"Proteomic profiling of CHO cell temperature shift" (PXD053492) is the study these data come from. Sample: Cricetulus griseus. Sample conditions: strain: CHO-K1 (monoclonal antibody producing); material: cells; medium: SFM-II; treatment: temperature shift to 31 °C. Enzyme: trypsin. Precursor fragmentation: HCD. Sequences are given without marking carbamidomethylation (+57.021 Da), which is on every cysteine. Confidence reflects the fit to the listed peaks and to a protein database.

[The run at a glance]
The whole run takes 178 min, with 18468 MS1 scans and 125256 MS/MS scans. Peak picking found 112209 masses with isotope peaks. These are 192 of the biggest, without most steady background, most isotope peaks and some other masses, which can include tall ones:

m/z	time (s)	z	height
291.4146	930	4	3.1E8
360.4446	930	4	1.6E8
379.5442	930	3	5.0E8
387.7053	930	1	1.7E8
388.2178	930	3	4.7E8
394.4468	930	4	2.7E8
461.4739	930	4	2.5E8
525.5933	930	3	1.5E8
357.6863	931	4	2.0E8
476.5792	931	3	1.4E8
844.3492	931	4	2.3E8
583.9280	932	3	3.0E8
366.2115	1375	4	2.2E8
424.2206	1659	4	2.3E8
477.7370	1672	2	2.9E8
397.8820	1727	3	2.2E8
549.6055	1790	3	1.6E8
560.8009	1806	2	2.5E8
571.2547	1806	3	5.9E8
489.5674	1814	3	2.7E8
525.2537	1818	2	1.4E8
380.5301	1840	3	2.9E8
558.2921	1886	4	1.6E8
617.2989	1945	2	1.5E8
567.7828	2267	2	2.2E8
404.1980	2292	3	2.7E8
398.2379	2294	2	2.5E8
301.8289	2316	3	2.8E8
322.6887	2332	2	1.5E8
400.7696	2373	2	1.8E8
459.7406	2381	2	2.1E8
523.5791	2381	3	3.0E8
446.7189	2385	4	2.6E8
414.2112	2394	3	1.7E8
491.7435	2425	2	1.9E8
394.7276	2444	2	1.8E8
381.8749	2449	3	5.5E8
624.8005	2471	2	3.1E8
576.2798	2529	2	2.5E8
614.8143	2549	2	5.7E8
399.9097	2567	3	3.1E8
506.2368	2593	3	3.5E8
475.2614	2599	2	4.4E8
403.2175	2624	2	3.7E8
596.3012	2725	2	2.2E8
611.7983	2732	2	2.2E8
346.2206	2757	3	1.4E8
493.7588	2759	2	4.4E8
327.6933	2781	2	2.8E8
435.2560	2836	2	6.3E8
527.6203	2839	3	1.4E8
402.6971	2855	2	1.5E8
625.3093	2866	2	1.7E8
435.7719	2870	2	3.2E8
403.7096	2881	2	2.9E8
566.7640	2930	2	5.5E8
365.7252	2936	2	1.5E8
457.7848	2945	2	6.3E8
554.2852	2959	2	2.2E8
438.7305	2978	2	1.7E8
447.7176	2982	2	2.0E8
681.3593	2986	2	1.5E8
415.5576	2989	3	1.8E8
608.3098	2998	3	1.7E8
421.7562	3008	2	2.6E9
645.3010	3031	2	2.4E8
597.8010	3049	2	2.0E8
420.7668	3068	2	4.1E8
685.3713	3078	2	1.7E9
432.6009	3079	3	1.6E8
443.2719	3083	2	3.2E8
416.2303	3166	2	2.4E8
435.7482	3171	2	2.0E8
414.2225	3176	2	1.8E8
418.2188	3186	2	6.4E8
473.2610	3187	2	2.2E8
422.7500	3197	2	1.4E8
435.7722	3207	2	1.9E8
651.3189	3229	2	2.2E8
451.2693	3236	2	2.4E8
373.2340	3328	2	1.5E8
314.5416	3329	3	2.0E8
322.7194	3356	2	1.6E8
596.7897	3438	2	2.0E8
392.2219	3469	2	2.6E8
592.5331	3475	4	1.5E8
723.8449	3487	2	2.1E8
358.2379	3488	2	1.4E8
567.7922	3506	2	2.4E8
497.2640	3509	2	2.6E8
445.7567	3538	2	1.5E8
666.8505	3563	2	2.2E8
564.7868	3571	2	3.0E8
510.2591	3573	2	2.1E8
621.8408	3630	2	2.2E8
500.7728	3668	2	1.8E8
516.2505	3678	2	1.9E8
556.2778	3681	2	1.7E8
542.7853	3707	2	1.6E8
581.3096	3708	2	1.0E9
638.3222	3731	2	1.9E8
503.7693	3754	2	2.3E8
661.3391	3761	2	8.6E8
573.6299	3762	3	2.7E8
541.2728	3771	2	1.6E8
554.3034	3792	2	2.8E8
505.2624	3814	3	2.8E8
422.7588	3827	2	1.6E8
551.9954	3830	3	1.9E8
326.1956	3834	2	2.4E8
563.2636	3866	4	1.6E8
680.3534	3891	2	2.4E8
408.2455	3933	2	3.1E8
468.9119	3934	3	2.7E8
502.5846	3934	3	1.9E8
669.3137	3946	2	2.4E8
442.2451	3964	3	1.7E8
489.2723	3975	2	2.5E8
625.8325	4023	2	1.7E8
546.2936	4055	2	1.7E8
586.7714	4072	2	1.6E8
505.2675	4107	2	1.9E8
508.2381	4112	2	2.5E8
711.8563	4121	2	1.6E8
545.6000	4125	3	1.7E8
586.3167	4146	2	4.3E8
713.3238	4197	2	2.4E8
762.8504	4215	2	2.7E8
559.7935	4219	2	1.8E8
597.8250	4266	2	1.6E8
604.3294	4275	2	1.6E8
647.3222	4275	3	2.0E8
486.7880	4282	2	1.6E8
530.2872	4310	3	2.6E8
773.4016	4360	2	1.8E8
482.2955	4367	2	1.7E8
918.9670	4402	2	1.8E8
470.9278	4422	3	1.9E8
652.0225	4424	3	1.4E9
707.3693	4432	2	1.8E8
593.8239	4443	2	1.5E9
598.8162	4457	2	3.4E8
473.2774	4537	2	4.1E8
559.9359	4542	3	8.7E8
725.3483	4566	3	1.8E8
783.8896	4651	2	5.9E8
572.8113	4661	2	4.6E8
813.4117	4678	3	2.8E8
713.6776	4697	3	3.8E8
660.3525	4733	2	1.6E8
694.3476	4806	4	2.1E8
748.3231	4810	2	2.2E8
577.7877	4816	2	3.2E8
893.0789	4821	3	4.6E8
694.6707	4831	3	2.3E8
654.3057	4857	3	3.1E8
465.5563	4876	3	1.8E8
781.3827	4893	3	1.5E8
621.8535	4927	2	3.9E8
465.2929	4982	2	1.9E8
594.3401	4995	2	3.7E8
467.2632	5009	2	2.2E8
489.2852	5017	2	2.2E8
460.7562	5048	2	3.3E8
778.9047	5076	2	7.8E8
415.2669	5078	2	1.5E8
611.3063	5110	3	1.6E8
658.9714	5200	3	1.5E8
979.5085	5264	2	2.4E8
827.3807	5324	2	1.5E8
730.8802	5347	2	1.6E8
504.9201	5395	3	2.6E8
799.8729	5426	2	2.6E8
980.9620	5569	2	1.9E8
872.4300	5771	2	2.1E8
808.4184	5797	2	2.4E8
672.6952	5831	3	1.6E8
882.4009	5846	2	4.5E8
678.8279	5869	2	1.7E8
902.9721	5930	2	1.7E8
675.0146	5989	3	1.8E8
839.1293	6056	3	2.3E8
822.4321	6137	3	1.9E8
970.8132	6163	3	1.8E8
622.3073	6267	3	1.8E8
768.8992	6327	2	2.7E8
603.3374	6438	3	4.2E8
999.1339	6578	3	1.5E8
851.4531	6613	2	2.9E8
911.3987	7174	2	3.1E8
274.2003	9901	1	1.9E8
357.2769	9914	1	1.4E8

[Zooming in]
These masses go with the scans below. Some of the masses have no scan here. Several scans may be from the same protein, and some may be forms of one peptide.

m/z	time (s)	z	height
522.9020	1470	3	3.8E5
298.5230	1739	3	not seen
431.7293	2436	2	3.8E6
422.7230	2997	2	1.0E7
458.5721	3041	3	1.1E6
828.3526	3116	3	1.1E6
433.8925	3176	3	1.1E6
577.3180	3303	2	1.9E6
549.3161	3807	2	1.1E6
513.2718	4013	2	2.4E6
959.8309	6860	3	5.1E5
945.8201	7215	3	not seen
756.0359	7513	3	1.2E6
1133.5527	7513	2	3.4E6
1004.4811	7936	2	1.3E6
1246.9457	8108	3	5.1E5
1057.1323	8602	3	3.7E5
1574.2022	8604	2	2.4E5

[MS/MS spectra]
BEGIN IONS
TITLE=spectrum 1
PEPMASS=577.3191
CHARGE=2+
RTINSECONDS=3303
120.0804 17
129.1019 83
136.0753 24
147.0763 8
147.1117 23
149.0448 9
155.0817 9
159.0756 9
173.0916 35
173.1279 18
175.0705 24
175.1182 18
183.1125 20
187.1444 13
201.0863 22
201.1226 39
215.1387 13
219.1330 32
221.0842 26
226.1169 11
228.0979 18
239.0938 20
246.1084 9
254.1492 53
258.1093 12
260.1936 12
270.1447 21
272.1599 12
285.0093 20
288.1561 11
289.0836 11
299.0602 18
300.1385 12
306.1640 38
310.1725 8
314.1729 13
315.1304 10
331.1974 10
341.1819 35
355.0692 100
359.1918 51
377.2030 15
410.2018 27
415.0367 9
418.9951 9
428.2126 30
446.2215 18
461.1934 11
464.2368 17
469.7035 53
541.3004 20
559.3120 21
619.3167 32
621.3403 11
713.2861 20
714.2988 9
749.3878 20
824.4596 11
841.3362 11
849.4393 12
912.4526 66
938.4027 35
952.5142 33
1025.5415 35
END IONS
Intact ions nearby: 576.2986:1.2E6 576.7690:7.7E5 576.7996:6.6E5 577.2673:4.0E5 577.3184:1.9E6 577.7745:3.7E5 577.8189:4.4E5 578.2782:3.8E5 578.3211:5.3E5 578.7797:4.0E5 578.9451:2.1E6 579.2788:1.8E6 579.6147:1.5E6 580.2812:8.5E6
Sequences that fit: {"KLYQEFGIR": "fairly confident"}
Protein: cAMP-dependent protein kinase type II-alpha regulatory subunit (H671_4g13289, A0A061I570)
Ions assigned: immonium F = 120.0804 | immonium Y = 136.0753 | y1 = 175.1182 | y5 = 621.3403 | y6 = 749.3878 | y7 = 912.4526 | y8 = 1025.5415

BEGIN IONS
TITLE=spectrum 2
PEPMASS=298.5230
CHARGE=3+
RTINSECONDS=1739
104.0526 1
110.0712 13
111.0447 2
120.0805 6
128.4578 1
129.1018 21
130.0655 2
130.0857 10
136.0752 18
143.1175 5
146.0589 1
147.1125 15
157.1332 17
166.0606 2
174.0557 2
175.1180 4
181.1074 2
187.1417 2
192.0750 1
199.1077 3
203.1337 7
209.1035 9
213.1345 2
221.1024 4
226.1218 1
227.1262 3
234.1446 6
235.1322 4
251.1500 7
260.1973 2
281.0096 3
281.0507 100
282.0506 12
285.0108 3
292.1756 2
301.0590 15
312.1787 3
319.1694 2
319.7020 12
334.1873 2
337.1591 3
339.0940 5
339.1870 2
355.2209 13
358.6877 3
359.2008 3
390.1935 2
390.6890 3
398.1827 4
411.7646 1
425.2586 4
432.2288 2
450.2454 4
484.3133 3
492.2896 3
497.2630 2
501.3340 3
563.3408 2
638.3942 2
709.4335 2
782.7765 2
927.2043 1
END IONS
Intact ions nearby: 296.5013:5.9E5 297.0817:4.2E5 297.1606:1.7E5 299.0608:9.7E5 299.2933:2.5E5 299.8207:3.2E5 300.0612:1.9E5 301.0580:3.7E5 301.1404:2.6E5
Sequences that fit: {"AIAHQLIK": "confident"}
Protein: NAD-capped RNA hydrolase NUDT12 (A0A8C2LJW4)
Ions assigned: immonium H = 110.0712 | y1-H2O = 129.1018 | y1-NH3 = 130.0857 | y1 = 147.1125 | a2 = 157.1332 | y3²⁺ = 187.1417 | y2 = 260.1973 | y5²⁺ = 319.7020 | AHQ internal = 337.1591 | y6²⁺ = 355.2209 | y7²⁺ = 411.7646 | IAHQ internal = 450.2454 | y4-NH3 = 484.3133 | HQLI internal = 492.2896 | y4 = 501.3340 | y5 = 638.3942 | y6 = 709.4335

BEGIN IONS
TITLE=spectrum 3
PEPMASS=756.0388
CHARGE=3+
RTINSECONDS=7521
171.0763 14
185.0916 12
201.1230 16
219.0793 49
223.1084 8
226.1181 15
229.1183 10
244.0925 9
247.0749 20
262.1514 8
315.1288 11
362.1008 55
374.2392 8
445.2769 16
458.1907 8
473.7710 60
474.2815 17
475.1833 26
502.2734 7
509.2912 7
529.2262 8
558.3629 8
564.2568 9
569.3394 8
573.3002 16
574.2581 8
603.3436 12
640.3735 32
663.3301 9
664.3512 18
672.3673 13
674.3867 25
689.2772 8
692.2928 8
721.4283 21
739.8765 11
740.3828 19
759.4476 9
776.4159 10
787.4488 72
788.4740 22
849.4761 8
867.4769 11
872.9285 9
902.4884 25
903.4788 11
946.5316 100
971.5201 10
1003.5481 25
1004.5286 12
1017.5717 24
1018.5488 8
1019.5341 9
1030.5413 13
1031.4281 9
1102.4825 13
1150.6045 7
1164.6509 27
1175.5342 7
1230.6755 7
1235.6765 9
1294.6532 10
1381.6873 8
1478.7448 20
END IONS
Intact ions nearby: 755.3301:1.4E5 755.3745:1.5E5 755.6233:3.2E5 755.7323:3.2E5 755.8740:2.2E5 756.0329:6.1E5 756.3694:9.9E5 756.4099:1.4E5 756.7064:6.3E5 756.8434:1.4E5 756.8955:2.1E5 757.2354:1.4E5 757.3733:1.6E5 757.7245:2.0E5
Sequences that fit: {"DMDLVDVNEAFAPQYLAVQK": "confident"}
Protein: Unconventional myosin-Vb (I79_013090, G3HQI8)
Ions assigned: DL-CO internal = 201.1230 | a2 = 219.0793 | PQ internal = 226.1181 | DL internal = 229.1183 | NE internal = 244.0925 | b2 = 247.0749 | NEA internal = 315.1288 | b3 = 362.1008 | y3 = 374.2392 | y4 = 445.2769 | DVNE internal = 458.1907 | y8²⁺ = 473.7710 | b4 = 475.1833 | y9²⁺ = 509.2912 | y5 = 558.3629 | PQYLA internal = 573.3002 | b5 = 574.2581 | PQYLAV internal = 672.3673 | b6 = 689.2772 | y6 = 721.4283 | y13²⁺ = 739.8765 | y13²⁺ iso1 = 740.3828 | y7 = 849.4761 | y8 = 946.5316 | y9 = 1017.5717 | b9 = 1031.4281 | b10 = 1102.4825 | y10 = 1164.6509 | y11 = 1235.6765 | y13 = 1478.7448

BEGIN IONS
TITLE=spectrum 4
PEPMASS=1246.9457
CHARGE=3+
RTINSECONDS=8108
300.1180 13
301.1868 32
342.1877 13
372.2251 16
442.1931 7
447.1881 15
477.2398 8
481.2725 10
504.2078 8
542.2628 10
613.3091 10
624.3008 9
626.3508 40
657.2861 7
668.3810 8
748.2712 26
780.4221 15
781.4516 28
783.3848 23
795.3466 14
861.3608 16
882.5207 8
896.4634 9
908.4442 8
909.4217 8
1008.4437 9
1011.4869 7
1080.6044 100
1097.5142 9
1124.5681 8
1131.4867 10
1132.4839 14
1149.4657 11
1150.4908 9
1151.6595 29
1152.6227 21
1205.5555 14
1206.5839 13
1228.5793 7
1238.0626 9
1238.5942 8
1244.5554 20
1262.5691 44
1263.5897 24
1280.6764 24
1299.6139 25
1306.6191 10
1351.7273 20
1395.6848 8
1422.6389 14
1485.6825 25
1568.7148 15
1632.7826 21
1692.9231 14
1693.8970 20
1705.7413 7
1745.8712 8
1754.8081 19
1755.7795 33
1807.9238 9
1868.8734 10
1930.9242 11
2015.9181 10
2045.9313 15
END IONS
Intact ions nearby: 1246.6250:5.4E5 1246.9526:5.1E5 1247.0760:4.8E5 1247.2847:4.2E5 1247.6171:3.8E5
Sequences that fit: {"FCSGDLGPESVLPDTQ(deam)LLDPMLAEAPTTPLAQAPGK picked at isotope +1": "leaning", "FCSGDLGPESVLPDTQLLDPMLAEAPTTPLAQAPGK picked at isotope +2": "doubtful"}
The extra dalton could be deamidation or an isotope peak.
Protein: long-chain-fatty-acid--CoA ligase (H671_1g2648, A0A061IIX3)
Ions assigned (first sequence): y3 = 301.1868 | y4 = 372.2251 | PMLAE internal = 542.2628 | y8 = 781.4516 | y9 = 882.5207 | y11 = 1080.6044 | b11-H2O = 1131.4867 | b11-H2O iso1 = 1132.4839 | b11 = 1149.4657 | y12 = 1151.6595 | b12-H2O = 1244.5554 | b12 = 1262.5691 | y13 = 1280.6764 | y14 = 1351.7273 | y17 = 1692.9231 | y18 = 1807.9238 | b18 = 1930.9242 | b19 = 2045.9313

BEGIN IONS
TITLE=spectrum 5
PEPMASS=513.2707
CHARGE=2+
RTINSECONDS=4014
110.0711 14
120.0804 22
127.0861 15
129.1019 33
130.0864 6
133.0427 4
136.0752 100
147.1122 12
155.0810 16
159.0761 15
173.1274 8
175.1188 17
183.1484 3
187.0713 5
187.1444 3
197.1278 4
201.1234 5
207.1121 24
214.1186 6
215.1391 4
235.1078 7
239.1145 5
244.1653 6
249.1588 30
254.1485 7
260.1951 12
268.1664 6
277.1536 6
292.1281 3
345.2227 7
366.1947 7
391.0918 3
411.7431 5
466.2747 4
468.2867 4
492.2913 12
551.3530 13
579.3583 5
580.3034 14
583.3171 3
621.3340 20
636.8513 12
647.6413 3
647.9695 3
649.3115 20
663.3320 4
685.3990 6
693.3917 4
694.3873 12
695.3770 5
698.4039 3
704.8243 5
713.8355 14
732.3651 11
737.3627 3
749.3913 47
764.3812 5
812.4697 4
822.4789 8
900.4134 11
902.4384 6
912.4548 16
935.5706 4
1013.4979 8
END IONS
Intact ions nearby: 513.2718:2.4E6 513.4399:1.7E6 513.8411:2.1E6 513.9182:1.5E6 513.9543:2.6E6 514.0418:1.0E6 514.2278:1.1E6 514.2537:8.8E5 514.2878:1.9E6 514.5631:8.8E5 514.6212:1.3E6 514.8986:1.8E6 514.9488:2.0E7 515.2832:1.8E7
Against scan 1, this peptide measures about 128.10 Da lighter. Shared peaks include scan 1's y1, y5, y6 and y7.
Sequences that fit: {"LYQEFGIR": "confident"}
Protein: cAMP-dependent protein kinase type II-alpha regulatory subunit (H671_4g13289, A0A061I570)
Ions assigned: immonium F = 120.0804 | immonium Y = 136.0752 | y1 = 175.1188 | a2 = 249.1588 | b2 = 277.1536 | YQ internal = 292.1281 | y3 = 345.2227 | y6-H2O²⁺ = 366.1947 | y4 = 492.2913 | y5 = 621.3340 | y6-NH3 = 732.3651 | y6 = 749.3913 | y7 = 912.4548

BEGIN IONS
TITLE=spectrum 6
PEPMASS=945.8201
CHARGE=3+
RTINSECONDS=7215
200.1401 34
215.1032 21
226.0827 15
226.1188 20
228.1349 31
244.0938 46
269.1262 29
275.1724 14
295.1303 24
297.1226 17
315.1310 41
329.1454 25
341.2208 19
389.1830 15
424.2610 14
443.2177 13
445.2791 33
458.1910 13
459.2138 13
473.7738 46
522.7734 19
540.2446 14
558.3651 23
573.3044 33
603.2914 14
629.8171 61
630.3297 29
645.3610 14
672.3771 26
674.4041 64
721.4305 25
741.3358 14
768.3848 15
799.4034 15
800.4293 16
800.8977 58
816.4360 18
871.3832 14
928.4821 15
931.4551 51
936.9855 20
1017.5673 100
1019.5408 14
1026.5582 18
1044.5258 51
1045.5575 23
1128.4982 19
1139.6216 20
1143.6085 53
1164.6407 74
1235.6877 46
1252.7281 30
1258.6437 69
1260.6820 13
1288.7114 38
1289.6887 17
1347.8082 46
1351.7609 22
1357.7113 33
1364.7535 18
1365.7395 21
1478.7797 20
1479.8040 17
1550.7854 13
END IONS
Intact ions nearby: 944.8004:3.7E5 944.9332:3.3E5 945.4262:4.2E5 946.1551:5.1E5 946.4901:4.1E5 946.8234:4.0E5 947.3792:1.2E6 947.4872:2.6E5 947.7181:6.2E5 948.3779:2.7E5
Relative to scan 3, this peptide measures about 569.34 Da heavier. Shared peaks include that scan's y4, y5, y6, y8²⁺, y9, y10 and y11. Shifted by that mass: scan 3's b2 to 816.4360 (b8 here), b3 to 931.4551 (b9 here), b4 to 1044.5258 (b10 here), b5 to 1143.6085 (b11 here), b6 to 1258.6437 (b12 here).
Sequences that fit: {"AGLSLKDMDLVDVNEAFAPQYLAVQK": "confident"}
Protein: Unconventional myosin-Vb (I79_013090, G3HQI8)
Ions assigned: VQ-CO internal = 200.1401 | VD internal = 215.1032 | NE-H2O internal = 226.0827 | PQ internal = 226.1188 | VQ internal = 228.1349 | NE internal = 244.0938 | y2 = 275.1724 | NEA-H2O internal = 297.1226 | NEA internal = 315.1310 | DVN internal = 329.1454 | PQY internal = 389.1830 | b5-H2O = 424.2610 | DLVD internal = 443.2177 | y4 = 445.2791 | DVNE internal = 458.1910 | y8²⁺ = 473.7738 | b10²⁺ = 522.7734 | y5 = 558.3651 | PQYLA internal = 573.3044 | b12²⁺ = 629.8171 | PQYLAV internal = 672.3771 | y6 = 721.4305 | b8-NH3 = 799.4034 | b15²⁺ = 800.8977 | b8 = 816.4360 | b9 = 931.4551 | y9 = 1017.5673 | b10 = 1044.5258 | b11 = 1143.6085 | y10 = 1164.6407 | y11 = 1235.6877 | b12 = 1258.6437 | b13 = 1357.7113 | y13 = 1478.7797

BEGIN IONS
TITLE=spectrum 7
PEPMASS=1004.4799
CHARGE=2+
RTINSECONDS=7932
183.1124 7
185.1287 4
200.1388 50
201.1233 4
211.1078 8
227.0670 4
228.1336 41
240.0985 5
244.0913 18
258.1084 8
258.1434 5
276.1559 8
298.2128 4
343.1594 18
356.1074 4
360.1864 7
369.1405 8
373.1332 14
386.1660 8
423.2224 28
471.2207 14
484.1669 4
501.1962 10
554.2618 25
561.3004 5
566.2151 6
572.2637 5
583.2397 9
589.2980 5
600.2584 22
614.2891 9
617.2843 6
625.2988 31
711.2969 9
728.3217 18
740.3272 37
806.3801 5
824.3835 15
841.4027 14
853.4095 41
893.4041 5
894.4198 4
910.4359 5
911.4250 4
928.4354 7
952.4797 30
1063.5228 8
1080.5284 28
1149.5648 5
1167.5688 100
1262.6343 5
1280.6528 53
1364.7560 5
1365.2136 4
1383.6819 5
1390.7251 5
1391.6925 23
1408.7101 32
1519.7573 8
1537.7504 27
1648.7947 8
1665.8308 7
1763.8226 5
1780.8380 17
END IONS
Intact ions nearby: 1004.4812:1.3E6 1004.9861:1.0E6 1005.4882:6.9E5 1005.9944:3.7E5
Sequences that fit: {"NLDQEQLSQVLDAMFEK": "confident"}
Protein: cAMP-dependent protein kinase type II-alpha regulatory subunit (H671_4g13289, A0A061I570)
Ions assigned: LS-H2O internal = 183.1124 | a2 = 200.1388 | LS internal = 201.1233 | b2-NH3 = 211.1078 | b2 = 228.1336 | QE-H2O internal = 240.0985 | DQ internal = 244.0913 | QE internal = 258.1084 | y2-H2O = 258.1434 | y2 = 276.1559 | b3 = 343.1594 | DQE internal = 373.1332 | QEQ internal = 386.1660 | y3 = 423.2224 | b4 = 471.2207 | DQEQ internal = 501.1962 | y4 = 554.2618 | a5 = 572.2637 | b5-NH3 = 583.2397 | b5 = 600.2584 | y5 = 625.2988 | b6-NH3 = 711.2969 | b6 = 728.3217 | y6 = 740.3272 | b7-NH3 = 824.3835 | b7 = 841.4027 | y7 = 853.4095 | b8 = 928.4354 | y8 = 952.4797 | y9 = 1080.5284 | y10-H2O = 1149.5648 | y10 = 1167.5688 | y11-H2O = 1262.6343 | y11 = 1280.6528 | b12 = 1383.6819 | y12-NH3 = 1391.6925 | y12 = 1408.7101 | y13 = 1537.7504 | y14-NH3 = 1648.7947 | y15-NH3 = 1763.8226 | y15 = 1780.8380

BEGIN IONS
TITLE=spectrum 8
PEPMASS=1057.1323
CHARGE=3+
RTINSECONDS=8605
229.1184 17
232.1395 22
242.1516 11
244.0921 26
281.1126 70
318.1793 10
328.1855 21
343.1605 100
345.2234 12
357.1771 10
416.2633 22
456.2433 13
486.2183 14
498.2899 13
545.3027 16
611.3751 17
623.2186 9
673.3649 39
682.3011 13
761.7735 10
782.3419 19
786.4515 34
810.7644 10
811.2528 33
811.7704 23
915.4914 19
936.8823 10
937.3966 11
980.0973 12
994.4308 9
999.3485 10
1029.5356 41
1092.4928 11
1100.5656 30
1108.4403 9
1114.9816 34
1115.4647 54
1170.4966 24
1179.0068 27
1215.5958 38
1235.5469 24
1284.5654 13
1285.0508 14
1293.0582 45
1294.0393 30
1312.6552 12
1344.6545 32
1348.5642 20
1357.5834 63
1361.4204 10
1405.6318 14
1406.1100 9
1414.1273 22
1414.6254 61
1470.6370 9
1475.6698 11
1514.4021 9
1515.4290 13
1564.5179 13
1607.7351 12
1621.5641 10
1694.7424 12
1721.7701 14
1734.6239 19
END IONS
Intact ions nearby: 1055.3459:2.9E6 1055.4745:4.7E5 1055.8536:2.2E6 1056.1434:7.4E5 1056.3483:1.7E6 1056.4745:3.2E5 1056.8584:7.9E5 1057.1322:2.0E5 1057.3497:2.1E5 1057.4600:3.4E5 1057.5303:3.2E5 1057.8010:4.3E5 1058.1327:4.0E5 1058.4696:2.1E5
Sequences that fit: {"VDQIEDLQDQLEDMMEDANEIQEALGR and a sodium ion in place of a proton (+21.982 Da), position not fixed by the fragments": "fairly confident"}
Protein: Charged multivesicular body protein 5 (Chmp5, A0A8C2MG87)
Ions assigned: DL internal = 229.1184 | y2 = 232.1395 | QI internal = 242.1516 | DQ internal = 244.0921 | y6-H2O²⁺ = 328.1855 | b3 = 343.1605 | y3 = 345.2234 | DQI internal = 357.1771 | y4 = 416.2633 | b4 = 456.2433 | DQIE internal = 486.2183 | y5 = 545.3027 | y6 = 673.3649 | b6-H2O = 682.3011 | y7 = 786.4515 | y8 = 915.4914 | y16²⁺ = 936.8823 | y9 = 1029.5356 | y10 = 1100.5656 | y19²⁺ = 1114.9816 | y20-NH3²⁺ = 1170.4966 | y20²⁺ = 1179.0068 | y11 = 1215.5958 | y21²⁺ = 1235.5469 | y22-NH3²⁺ = 1284.5654 | y22²⁺ = 1293.0582 | y12 = 1344.6545 | y23-H2O²⁺ = 1348.5642 | y23²⁺ = 1357.5834 | y24-NH3²⁺ = 1405.6318 | y24²⁺ = 1414.1273 | y24²⁺ iso1 = 1414.6254 | y13 = 1475.6698 | b14 = 1694.7424 | y15 = 1721.7701

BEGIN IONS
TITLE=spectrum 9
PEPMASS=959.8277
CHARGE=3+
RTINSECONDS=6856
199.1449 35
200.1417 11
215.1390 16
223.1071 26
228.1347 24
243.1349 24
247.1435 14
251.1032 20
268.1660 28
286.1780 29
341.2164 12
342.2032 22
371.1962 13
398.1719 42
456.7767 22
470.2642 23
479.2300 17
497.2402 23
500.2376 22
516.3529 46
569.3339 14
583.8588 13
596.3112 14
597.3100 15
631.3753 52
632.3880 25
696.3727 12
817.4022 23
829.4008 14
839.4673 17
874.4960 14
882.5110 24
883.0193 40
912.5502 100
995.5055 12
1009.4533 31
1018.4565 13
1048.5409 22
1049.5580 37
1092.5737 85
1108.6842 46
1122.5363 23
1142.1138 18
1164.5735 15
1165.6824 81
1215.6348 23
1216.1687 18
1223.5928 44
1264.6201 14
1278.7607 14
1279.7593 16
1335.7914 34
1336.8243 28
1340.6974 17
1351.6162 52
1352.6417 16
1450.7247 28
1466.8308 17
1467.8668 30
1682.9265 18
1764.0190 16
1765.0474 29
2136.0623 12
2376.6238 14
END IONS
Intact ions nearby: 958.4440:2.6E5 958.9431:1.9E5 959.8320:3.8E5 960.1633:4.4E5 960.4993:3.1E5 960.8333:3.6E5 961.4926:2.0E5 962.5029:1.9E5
Sequences that fit: {"VVSYFVSGCDPSIMGIGPVPAIN(deam)GALKK": "fairly confident"}
Protein: Unconventional myosin-Vb (I79_013090, G3HQI8)
Ions assigned: b2 = 199.1449 | GIG internal = 228.1347 | b3-H2O = 268.1660 | b3 = 286.1780 | SYF internal = 398.1719 | y9²⁺ = 456.7767 | VSYF internal = 497.2402 | y5 = 516.3529 | b5 = 596.3112 | y6 = 631.3753 | y18²⁺ = 882.5110 | y18²⁺ iso1 = 883.0193 | y9 = 912.5502 | y21²⁺ = 1048.5409 | y11 = 1108.6842 | y12 = 1165.6824 | y13 = 1278.7607 | y13 iso1 = 1279.7593 | y14 = 1335.7914 | y15 = 1466.8308 | y18 = 1764.0190

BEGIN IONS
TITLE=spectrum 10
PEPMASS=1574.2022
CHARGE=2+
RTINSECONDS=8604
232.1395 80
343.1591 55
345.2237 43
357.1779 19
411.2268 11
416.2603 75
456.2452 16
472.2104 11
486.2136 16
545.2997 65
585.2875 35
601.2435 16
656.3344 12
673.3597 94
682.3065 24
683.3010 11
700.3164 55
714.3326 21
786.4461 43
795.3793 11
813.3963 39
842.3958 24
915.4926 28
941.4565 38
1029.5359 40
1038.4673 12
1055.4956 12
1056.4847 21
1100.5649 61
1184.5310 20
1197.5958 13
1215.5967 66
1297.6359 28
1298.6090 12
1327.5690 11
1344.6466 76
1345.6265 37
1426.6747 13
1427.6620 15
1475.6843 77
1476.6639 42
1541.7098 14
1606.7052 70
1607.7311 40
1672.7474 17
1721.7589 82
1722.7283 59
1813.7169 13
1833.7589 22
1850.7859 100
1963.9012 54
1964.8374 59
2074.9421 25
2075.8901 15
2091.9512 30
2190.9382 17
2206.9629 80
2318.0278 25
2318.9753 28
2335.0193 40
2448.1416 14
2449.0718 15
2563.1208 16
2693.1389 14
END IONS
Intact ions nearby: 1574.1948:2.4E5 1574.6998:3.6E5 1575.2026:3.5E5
Relative to scan 8, the neutral mass is about 21.99 Da lighter. The peaks in common include scan 8's y7, y8, y9, y10, y11, y12, y13 and y15. Moved by the same mass: scan 8's b14 to 1672.7474.
Sequences that fit: {"VDQIEDLQDQLEDMMEDANEIQEALGR": "confident"}
Protein: Charged multivesicular body protein 5 (Chmp5, A0A8C2MG87)
Ions assigned: y2 = 232.1395 | b3 = 343.1591 | y3 = 345.2237 | DQI internal = 357.1779 | y4 = 416.2603 | b4 = 456.2452 | y5 = 545.2997 | b5 = 585.2875 | y6-NH3 = 656.3344 | y6 = 673.3597 | b6-H2O = 682.3065 | b6-NH3 = 683.3010 | b6 = 700.3164 | y7 = 786.4461 | b7-H2O = 795.3793 | b7 = 813.3963 | y8 = 915.4926 | b8 = 941.4565 | y9 = 1029.5359 | b9-H2O = 1038.4673 | b9 = 1056.4847 | y10 = 1100.5649 | b10 = 1184.5310 | y11-H2O = 1197.5958 | y11 = 1215.5967 | b11 = 1297.6359 | y12 = 1344.6466 | b12 = 1426.6747 | y13 = 1475.6843 | b13 = 1541.7098 | y14 = 1606.7052 | b14 = 1672.7474 | y15 = 1721.7589 | y16-NH3 = 1833.7589 | y16 = 1850.7859 | y17 = 1963.9012 | y18-NH3 = 2074.9421 | y18 = 2091.9512 | y19 = 2206.9629 | y20-NH3 = 2318.0278 | y20 = 2335.0193 | y21 = 2448.1416 | y22 = 2563.1208

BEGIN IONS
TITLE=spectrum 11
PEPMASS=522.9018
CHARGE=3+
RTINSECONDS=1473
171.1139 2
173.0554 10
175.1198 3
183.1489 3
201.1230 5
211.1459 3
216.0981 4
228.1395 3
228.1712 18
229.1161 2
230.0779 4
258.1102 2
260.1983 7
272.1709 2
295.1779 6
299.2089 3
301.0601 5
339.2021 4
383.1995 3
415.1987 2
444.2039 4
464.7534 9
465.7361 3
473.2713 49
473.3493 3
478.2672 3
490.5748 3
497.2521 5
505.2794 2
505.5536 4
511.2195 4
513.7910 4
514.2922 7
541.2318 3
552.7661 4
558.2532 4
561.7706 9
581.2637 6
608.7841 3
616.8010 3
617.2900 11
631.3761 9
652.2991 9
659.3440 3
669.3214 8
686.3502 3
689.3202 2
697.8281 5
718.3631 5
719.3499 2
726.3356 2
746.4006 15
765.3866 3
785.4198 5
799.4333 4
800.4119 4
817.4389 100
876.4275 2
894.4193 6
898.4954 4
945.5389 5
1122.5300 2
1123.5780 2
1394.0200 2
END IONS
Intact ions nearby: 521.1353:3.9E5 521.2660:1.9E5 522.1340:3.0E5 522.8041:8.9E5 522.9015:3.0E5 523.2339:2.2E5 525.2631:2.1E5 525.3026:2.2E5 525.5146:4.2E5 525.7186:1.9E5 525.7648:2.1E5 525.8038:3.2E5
Sequences that fit: {"DGGSQEVEIAHCHK": "confident"}
Protein: cAMP-dependent protein kinase type II-alpha regulatory subunit (H671_4g13289, A0A061I570)
Ions assigned: b2 = 173.0554 | b3 = 230.0779 | y6²⁺ = 383.1995 | y3 = 444.2039 | y8²⁺ = 497.2521 | y9-H2O²⁺ = 552.7661 | y9²⁺ = 561.7706 | y4 = 581.2637 | y10-H2O²⁺ = 616.8010 | y10-NH3²⁺ = 617.2900 | y5 = 652.2991 | y11²⁺ = 669.3214 | y12-NH3²⁺ = 689.3202 | y12²⁺ = 697.8281 | y13²⁺ = 726.3356 | y6 = 765.3866 | y7-H2O = 876.4275 | y7 = 894.4193 | y9 = 1122.5300
Further peaks fit a co-eluting peptide: VKADTNGVIK [z=2] - b2 = 228.1712 | y2 = 260.1983 | b3 = 299.2089 | y6 = 631.3761 | b7 = 686.3502 | y7 = 746.4006 | b8 = 785.4198 | y8 = 817.4389 | b9 = 898.4954 | y9 = 945.5389

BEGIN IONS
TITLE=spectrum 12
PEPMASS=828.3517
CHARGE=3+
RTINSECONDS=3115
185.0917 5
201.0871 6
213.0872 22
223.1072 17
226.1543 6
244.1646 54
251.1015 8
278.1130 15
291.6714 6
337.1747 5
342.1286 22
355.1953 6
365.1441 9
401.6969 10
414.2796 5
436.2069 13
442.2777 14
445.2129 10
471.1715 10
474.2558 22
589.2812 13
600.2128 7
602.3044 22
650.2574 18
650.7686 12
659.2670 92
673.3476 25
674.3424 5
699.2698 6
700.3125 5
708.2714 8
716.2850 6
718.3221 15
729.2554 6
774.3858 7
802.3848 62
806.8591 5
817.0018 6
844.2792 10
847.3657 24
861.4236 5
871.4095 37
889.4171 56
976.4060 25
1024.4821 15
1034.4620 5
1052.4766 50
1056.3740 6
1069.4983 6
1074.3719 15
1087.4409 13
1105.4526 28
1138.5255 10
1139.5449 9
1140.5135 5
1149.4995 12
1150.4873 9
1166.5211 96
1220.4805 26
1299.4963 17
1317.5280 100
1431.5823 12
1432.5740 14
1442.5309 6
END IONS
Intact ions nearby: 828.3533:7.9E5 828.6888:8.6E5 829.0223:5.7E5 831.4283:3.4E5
Sequences that fit: {"RVSVCAESYNPDEEEEDTEPK": "confident"}
Protein: cAMP-dependent protein kinase type II-alpha regulatory subunit (H671_4g13289, A0A061I570)
Ions assigned: PD-CO internal = 185.0917 | AE internal = 201.0871 | PD internal = 213.0872 | SY-CO internal = 223.1072 | y2-H2O = 226.1543 | y2 = 244.1646 | SY internal = 251.1015 | YN internal = 278.1130 | b6²⁺ = 337.1747 | PDE internal = 342.1286 | y3-H2O = 355.1953 | SYN internal = 365.1441 | b7²⁺ = 401.6969 | a4 = 414.2796 | b8-H2O²⁺ = 436.2069 | b4 = 442.2777 | b8²⁺ = 445.2129 | PDEE internal = 471.1715 | y4 = 474.2558 | y5 = 589.2812 | PDEEE internal = 600.2128 | b5 = 602.3044 | y11-H2O²⁺ = 650.2574 | y11²⁺ = 659.2670 | b6 = 673.3476 | y6-H2O = 700.3125 | y12²⁺ = 716.2850 | y6 = 718.3221 | PDEEEE internal = 729.2554 | a7 = 774.3858 | b7 = 802.3848 | y7 = 847.3657 | a8 = 861.4236 | b8-H2O = 871.4095 | b8 = 889.4171 | y8 = 976.4060 | a9 = 1024.4821 | b9-H2O = 1034.4620 | b9 = 1052.4766 | y9-H2O = 1087.4409 | y9 = 1105.4526 | a10 = 1138.5255 | b10-NH3 = 1149.4995 | b10 = 1166.5211 | y10 = 1220.4805 | y11 = 1317.5280 | y12 = 1431.5823 | y12 iso1 = 1432.5740

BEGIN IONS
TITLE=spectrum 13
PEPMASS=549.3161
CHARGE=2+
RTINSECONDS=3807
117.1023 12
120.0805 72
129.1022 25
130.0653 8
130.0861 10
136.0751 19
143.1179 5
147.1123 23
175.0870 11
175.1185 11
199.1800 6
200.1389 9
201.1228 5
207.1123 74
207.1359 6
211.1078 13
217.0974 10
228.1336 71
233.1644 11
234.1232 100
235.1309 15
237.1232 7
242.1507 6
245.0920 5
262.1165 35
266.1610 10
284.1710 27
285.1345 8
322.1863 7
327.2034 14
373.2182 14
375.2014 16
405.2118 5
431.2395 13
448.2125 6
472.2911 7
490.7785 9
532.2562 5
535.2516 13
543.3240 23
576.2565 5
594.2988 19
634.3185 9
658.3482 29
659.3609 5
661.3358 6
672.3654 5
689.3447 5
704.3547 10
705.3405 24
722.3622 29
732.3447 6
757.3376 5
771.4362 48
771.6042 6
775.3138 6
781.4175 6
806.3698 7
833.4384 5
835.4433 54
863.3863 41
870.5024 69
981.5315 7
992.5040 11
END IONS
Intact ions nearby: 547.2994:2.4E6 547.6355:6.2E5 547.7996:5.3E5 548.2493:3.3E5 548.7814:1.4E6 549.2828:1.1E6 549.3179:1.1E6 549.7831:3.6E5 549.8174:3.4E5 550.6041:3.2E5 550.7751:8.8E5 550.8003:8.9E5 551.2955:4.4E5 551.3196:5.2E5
Sequences that fit: {"VQVLDAVPTR": "confident"}
Protein: 1-acyl-sn-glycerol-3-phosphate acyltransferase (Agpat2, A0A8C2M3I0)
Ions assigned: y1 = 175.1185 | a2 = 200.1389 | b2-NH3 = 211.1078 | b2 = 228.1336 | b3 = 327.2034 | y3 = 373.2182 | y4 = 472.2911 | y9-H2O²⁺ = 490.7785 | y5 = 543.3240 | y6 = 658.3482 | y7 = 771.4362 | y8 = 870.5024 | y9-NH3 = 981.5315
Further peaks fit a co-eluting peptide: NFIQYFHK [z=2] - y1 = 147.1123 | b2 = 262.1165 | y2 = 284.1710 | b3 = 375.2014 | y3 = 431.2395 | y4 = 594.2988 | y5 = 722.3622 | y6 = 835.4433

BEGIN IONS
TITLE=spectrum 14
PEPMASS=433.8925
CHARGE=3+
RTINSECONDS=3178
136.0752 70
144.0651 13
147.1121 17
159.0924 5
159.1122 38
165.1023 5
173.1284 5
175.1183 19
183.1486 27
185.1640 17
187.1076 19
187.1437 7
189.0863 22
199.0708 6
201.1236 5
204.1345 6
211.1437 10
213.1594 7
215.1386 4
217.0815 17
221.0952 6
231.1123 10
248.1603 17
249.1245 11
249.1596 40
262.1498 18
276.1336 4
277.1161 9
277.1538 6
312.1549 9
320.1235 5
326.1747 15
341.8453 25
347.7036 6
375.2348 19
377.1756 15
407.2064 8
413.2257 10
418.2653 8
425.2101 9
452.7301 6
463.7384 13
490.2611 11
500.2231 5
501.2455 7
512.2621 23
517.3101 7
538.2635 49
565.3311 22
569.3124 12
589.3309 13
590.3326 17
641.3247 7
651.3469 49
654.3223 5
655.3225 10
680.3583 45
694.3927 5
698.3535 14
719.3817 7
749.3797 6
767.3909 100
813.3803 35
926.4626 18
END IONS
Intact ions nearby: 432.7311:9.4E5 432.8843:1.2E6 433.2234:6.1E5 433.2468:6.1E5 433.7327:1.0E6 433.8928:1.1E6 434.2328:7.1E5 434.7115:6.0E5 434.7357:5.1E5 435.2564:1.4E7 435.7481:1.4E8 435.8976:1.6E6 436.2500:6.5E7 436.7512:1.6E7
Sequences that fit: {"YLPLDEGVHTR": "confident"}
Protein: long-chain-fatty-acid--CoA ligase (H671_1g2648, A0A061IIX3)
Ions assigned: immonium Y = 136.0752 | y1 = 175.1183 | a2 = 249.1596 | b2 = 277.1538 | y9³⁺ = 341.8453 | y3 = 413.2257 | y8²⁺ = 463.7384 | y9²⁺ = 512.2621 | y5 = 569.3124 | y6 = 698.3535 | y7 = 813.3803 | y8 = 926.4626

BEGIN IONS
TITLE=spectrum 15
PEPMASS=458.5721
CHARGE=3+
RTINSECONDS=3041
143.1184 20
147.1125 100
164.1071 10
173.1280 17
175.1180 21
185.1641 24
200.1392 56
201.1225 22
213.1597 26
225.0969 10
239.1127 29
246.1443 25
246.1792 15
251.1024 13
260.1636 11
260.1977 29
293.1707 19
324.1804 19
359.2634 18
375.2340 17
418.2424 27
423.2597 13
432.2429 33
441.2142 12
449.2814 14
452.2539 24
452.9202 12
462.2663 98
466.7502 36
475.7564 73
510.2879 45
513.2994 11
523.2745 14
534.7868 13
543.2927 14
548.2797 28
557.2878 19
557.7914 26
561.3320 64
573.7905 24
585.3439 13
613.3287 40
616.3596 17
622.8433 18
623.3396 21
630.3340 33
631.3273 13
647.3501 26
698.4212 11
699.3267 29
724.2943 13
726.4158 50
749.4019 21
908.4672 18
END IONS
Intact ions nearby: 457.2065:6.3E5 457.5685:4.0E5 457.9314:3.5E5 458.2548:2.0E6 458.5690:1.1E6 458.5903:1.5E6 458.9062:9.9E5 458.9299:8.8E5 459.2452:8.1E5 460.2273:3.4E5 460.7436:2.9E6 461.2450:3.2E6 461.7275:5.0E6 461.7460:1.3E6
Sequences that fit: {"NITHYEEQLVK": "confident"}
Protein: cAMP-dependent protein kinase type II-alpha regulatory subunit (H671_4g13289, A0A061I570)
Ions assigned: y1 = 147.1125 | a2 = 200.1392 | y2 = 246.1792 | y3 = 359.2634 | y8²⁺ = 523.2745 | y9²⁺ = 573.7905 | y5 = 616.3596 | y10²⁺ = 630.3340 | y7 = 908.4672
Further peaks fit a co-eluting peptide: IDREVLHSYLK [z=3] - y2 = 260.1977 | y3 = 423.2597 | y4 = 510.2879 | b5 = 613.3287 | y5 = 647.3501 | b6 = 726.4158

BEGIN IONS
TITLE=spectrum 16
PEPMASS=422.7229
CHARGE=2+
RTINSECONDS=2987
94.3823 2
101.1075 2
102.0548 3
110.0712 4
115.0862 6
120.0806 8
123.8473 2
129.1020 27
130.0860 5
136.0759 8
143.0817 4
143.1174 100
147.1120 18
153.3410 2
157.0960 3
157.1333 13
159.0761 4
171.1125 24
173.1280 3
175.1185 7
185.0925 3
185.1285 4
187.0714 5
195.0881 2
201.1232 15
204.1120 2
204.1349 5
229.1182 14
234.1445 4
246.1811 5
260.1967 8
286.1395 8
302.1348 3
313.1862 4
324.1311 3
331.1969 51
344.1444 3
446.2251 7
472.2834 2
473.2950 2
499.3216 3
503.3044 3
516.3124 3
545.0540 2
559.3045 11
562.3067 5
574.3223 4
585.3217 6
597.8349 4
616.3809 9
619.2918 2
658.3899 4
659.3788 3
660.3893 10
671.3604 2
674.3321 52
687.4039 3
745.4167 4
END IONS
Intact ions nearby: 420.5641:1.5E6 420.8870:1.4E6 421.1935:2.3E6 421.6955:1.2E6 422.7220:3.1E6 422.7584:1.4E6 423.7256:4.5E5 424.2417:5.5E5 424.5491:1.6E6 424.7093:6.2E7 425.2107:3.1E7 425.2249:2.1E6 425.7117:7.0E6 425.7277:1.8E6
Sequences that fit: {"GLDLDPSK": "confident"}
Protein: Unconventional myosin-Vb (I79_013090, G3HQI8)
Ions assigned: immonium K = 101.1075 | y1-H2O = 129.1020 | y1-NH3 = 130.0860 | a2 = 143.1174 | y1 = 147.1120 | PS-CO internal = 157.0960 | b2 = 171.1125 | PS internal = 185.0925 | LD-CO internal = 201.1232 | LD internal = 229.1182 | y2 = 234.1445 | b3 = 286.1395 | y3-H2O = 313.1862 | y3 = 331.1969 | DLD internal = 344.1444 | y4 = 446.2251 | y5 = 559.3045 | y6 = 674.3321

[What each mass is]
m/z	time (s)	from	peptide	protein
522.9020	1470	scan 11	DGGSQEVEIAHCHK	cAMP-dependent protein kinase type II-alpha regulatory subunit (A0A061I570)
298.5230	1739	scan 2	AIAHQLIK	NAD-capped RNA hydrolase NUDT12 (A0A8C2LJW4)
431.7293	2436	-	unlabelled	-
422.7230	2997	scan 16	GLDLDPSK	Unconventional myosin-Vb (G3HQI8)
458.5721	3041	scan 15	NITHYEEQLVK	cAMP-dependent protein kinase type II-alpha regulatory subunit (A0A061I570)
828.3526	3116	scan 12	RVSVCAESYNPDEEEEDTEPK	cAMP-dependent protein kinase type II-alpha regulatory subunit (A0A061I570)
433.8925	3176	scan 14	YLPLDEGVHTR	long-chain-fatty-acid--CoA ligase (A0A061IIX3)
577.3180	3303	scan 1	KLYQEFGIR	cAMP-dependent protein kinase type II-alpha regulatory subunit (A0A061I570)
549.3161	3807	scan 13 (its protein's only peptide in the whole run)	VQVLDAVPTR	Agpat2 (rests on one peptide)
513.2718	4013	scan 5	LYQEFGIR	cAMP-dependent protein kinase type II-alpha regulatory subunit (A0A061I570)
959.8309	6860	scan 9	VVSYFVSGCDPSIMGIGPVPAIN(deam)GALKK	Unconventional myosin-Vb (G3HQI8)
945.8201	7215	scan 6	AGLSLKDMDLVDVNEAFAPQYLAVQK	Unconventional myosin-Vb (G3HQI8)
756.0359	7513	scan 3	DMDLVDVNEAFAPQYLAVQK	Unconventional myosin-Vb (G3HQI8)
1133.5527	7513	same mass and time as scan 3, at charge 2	DMDLVDVNEAFAPQYLAVQK	Unconventional myosin-Vb (G3HQI8)
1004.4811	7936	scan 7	NLDQEQLSQVLDAMFEK	cAMP-dependent protein kinase type II-alpha regulatory subunit (A0A061I570)
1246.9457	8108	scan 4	FCSGDLGPESVLPDTQ(deam)LLDPMLAEAPTTPLAQAPGK picked at isotope +1 (uncertain)	long-chain-fatty-acid--CoA ligase (A0A061IIX3)
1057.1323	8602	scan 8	VDQIEDLQDQLEDMMEDANEIQEALGR with a sodium ion in place of a proton (+21.982 Da); the site is not settled	Chmp5
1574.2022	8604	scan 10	VDQIEDLQDQLEDMMEDANEIQEALGR	Chmp5

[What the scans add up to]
- Scans 1, 5, 7, 11, 12 and 15: 6 peptides of cAMP-dependent protein kinase type II-alpha regulatory subunit (H671_4g13289, A0A061I570). These scans cover residues 163-171, 318-338, 363-379, 540-553 and 602-612 of its 625 residues.
- Scans 3, 6, 9 and 16: 4 peptides of Unconventional myosin-Vb (I79_013090, G3HQI8). These scans cover residues 1891-1952 of its 2009 residues.
- Scans 4 and 14: 2 peptides of long-chain-fatty-acid--CoA ligase (H671_1g2648, A0A061IIX3). These scans cover residues 203-238 and 683-693 of its 701 residues.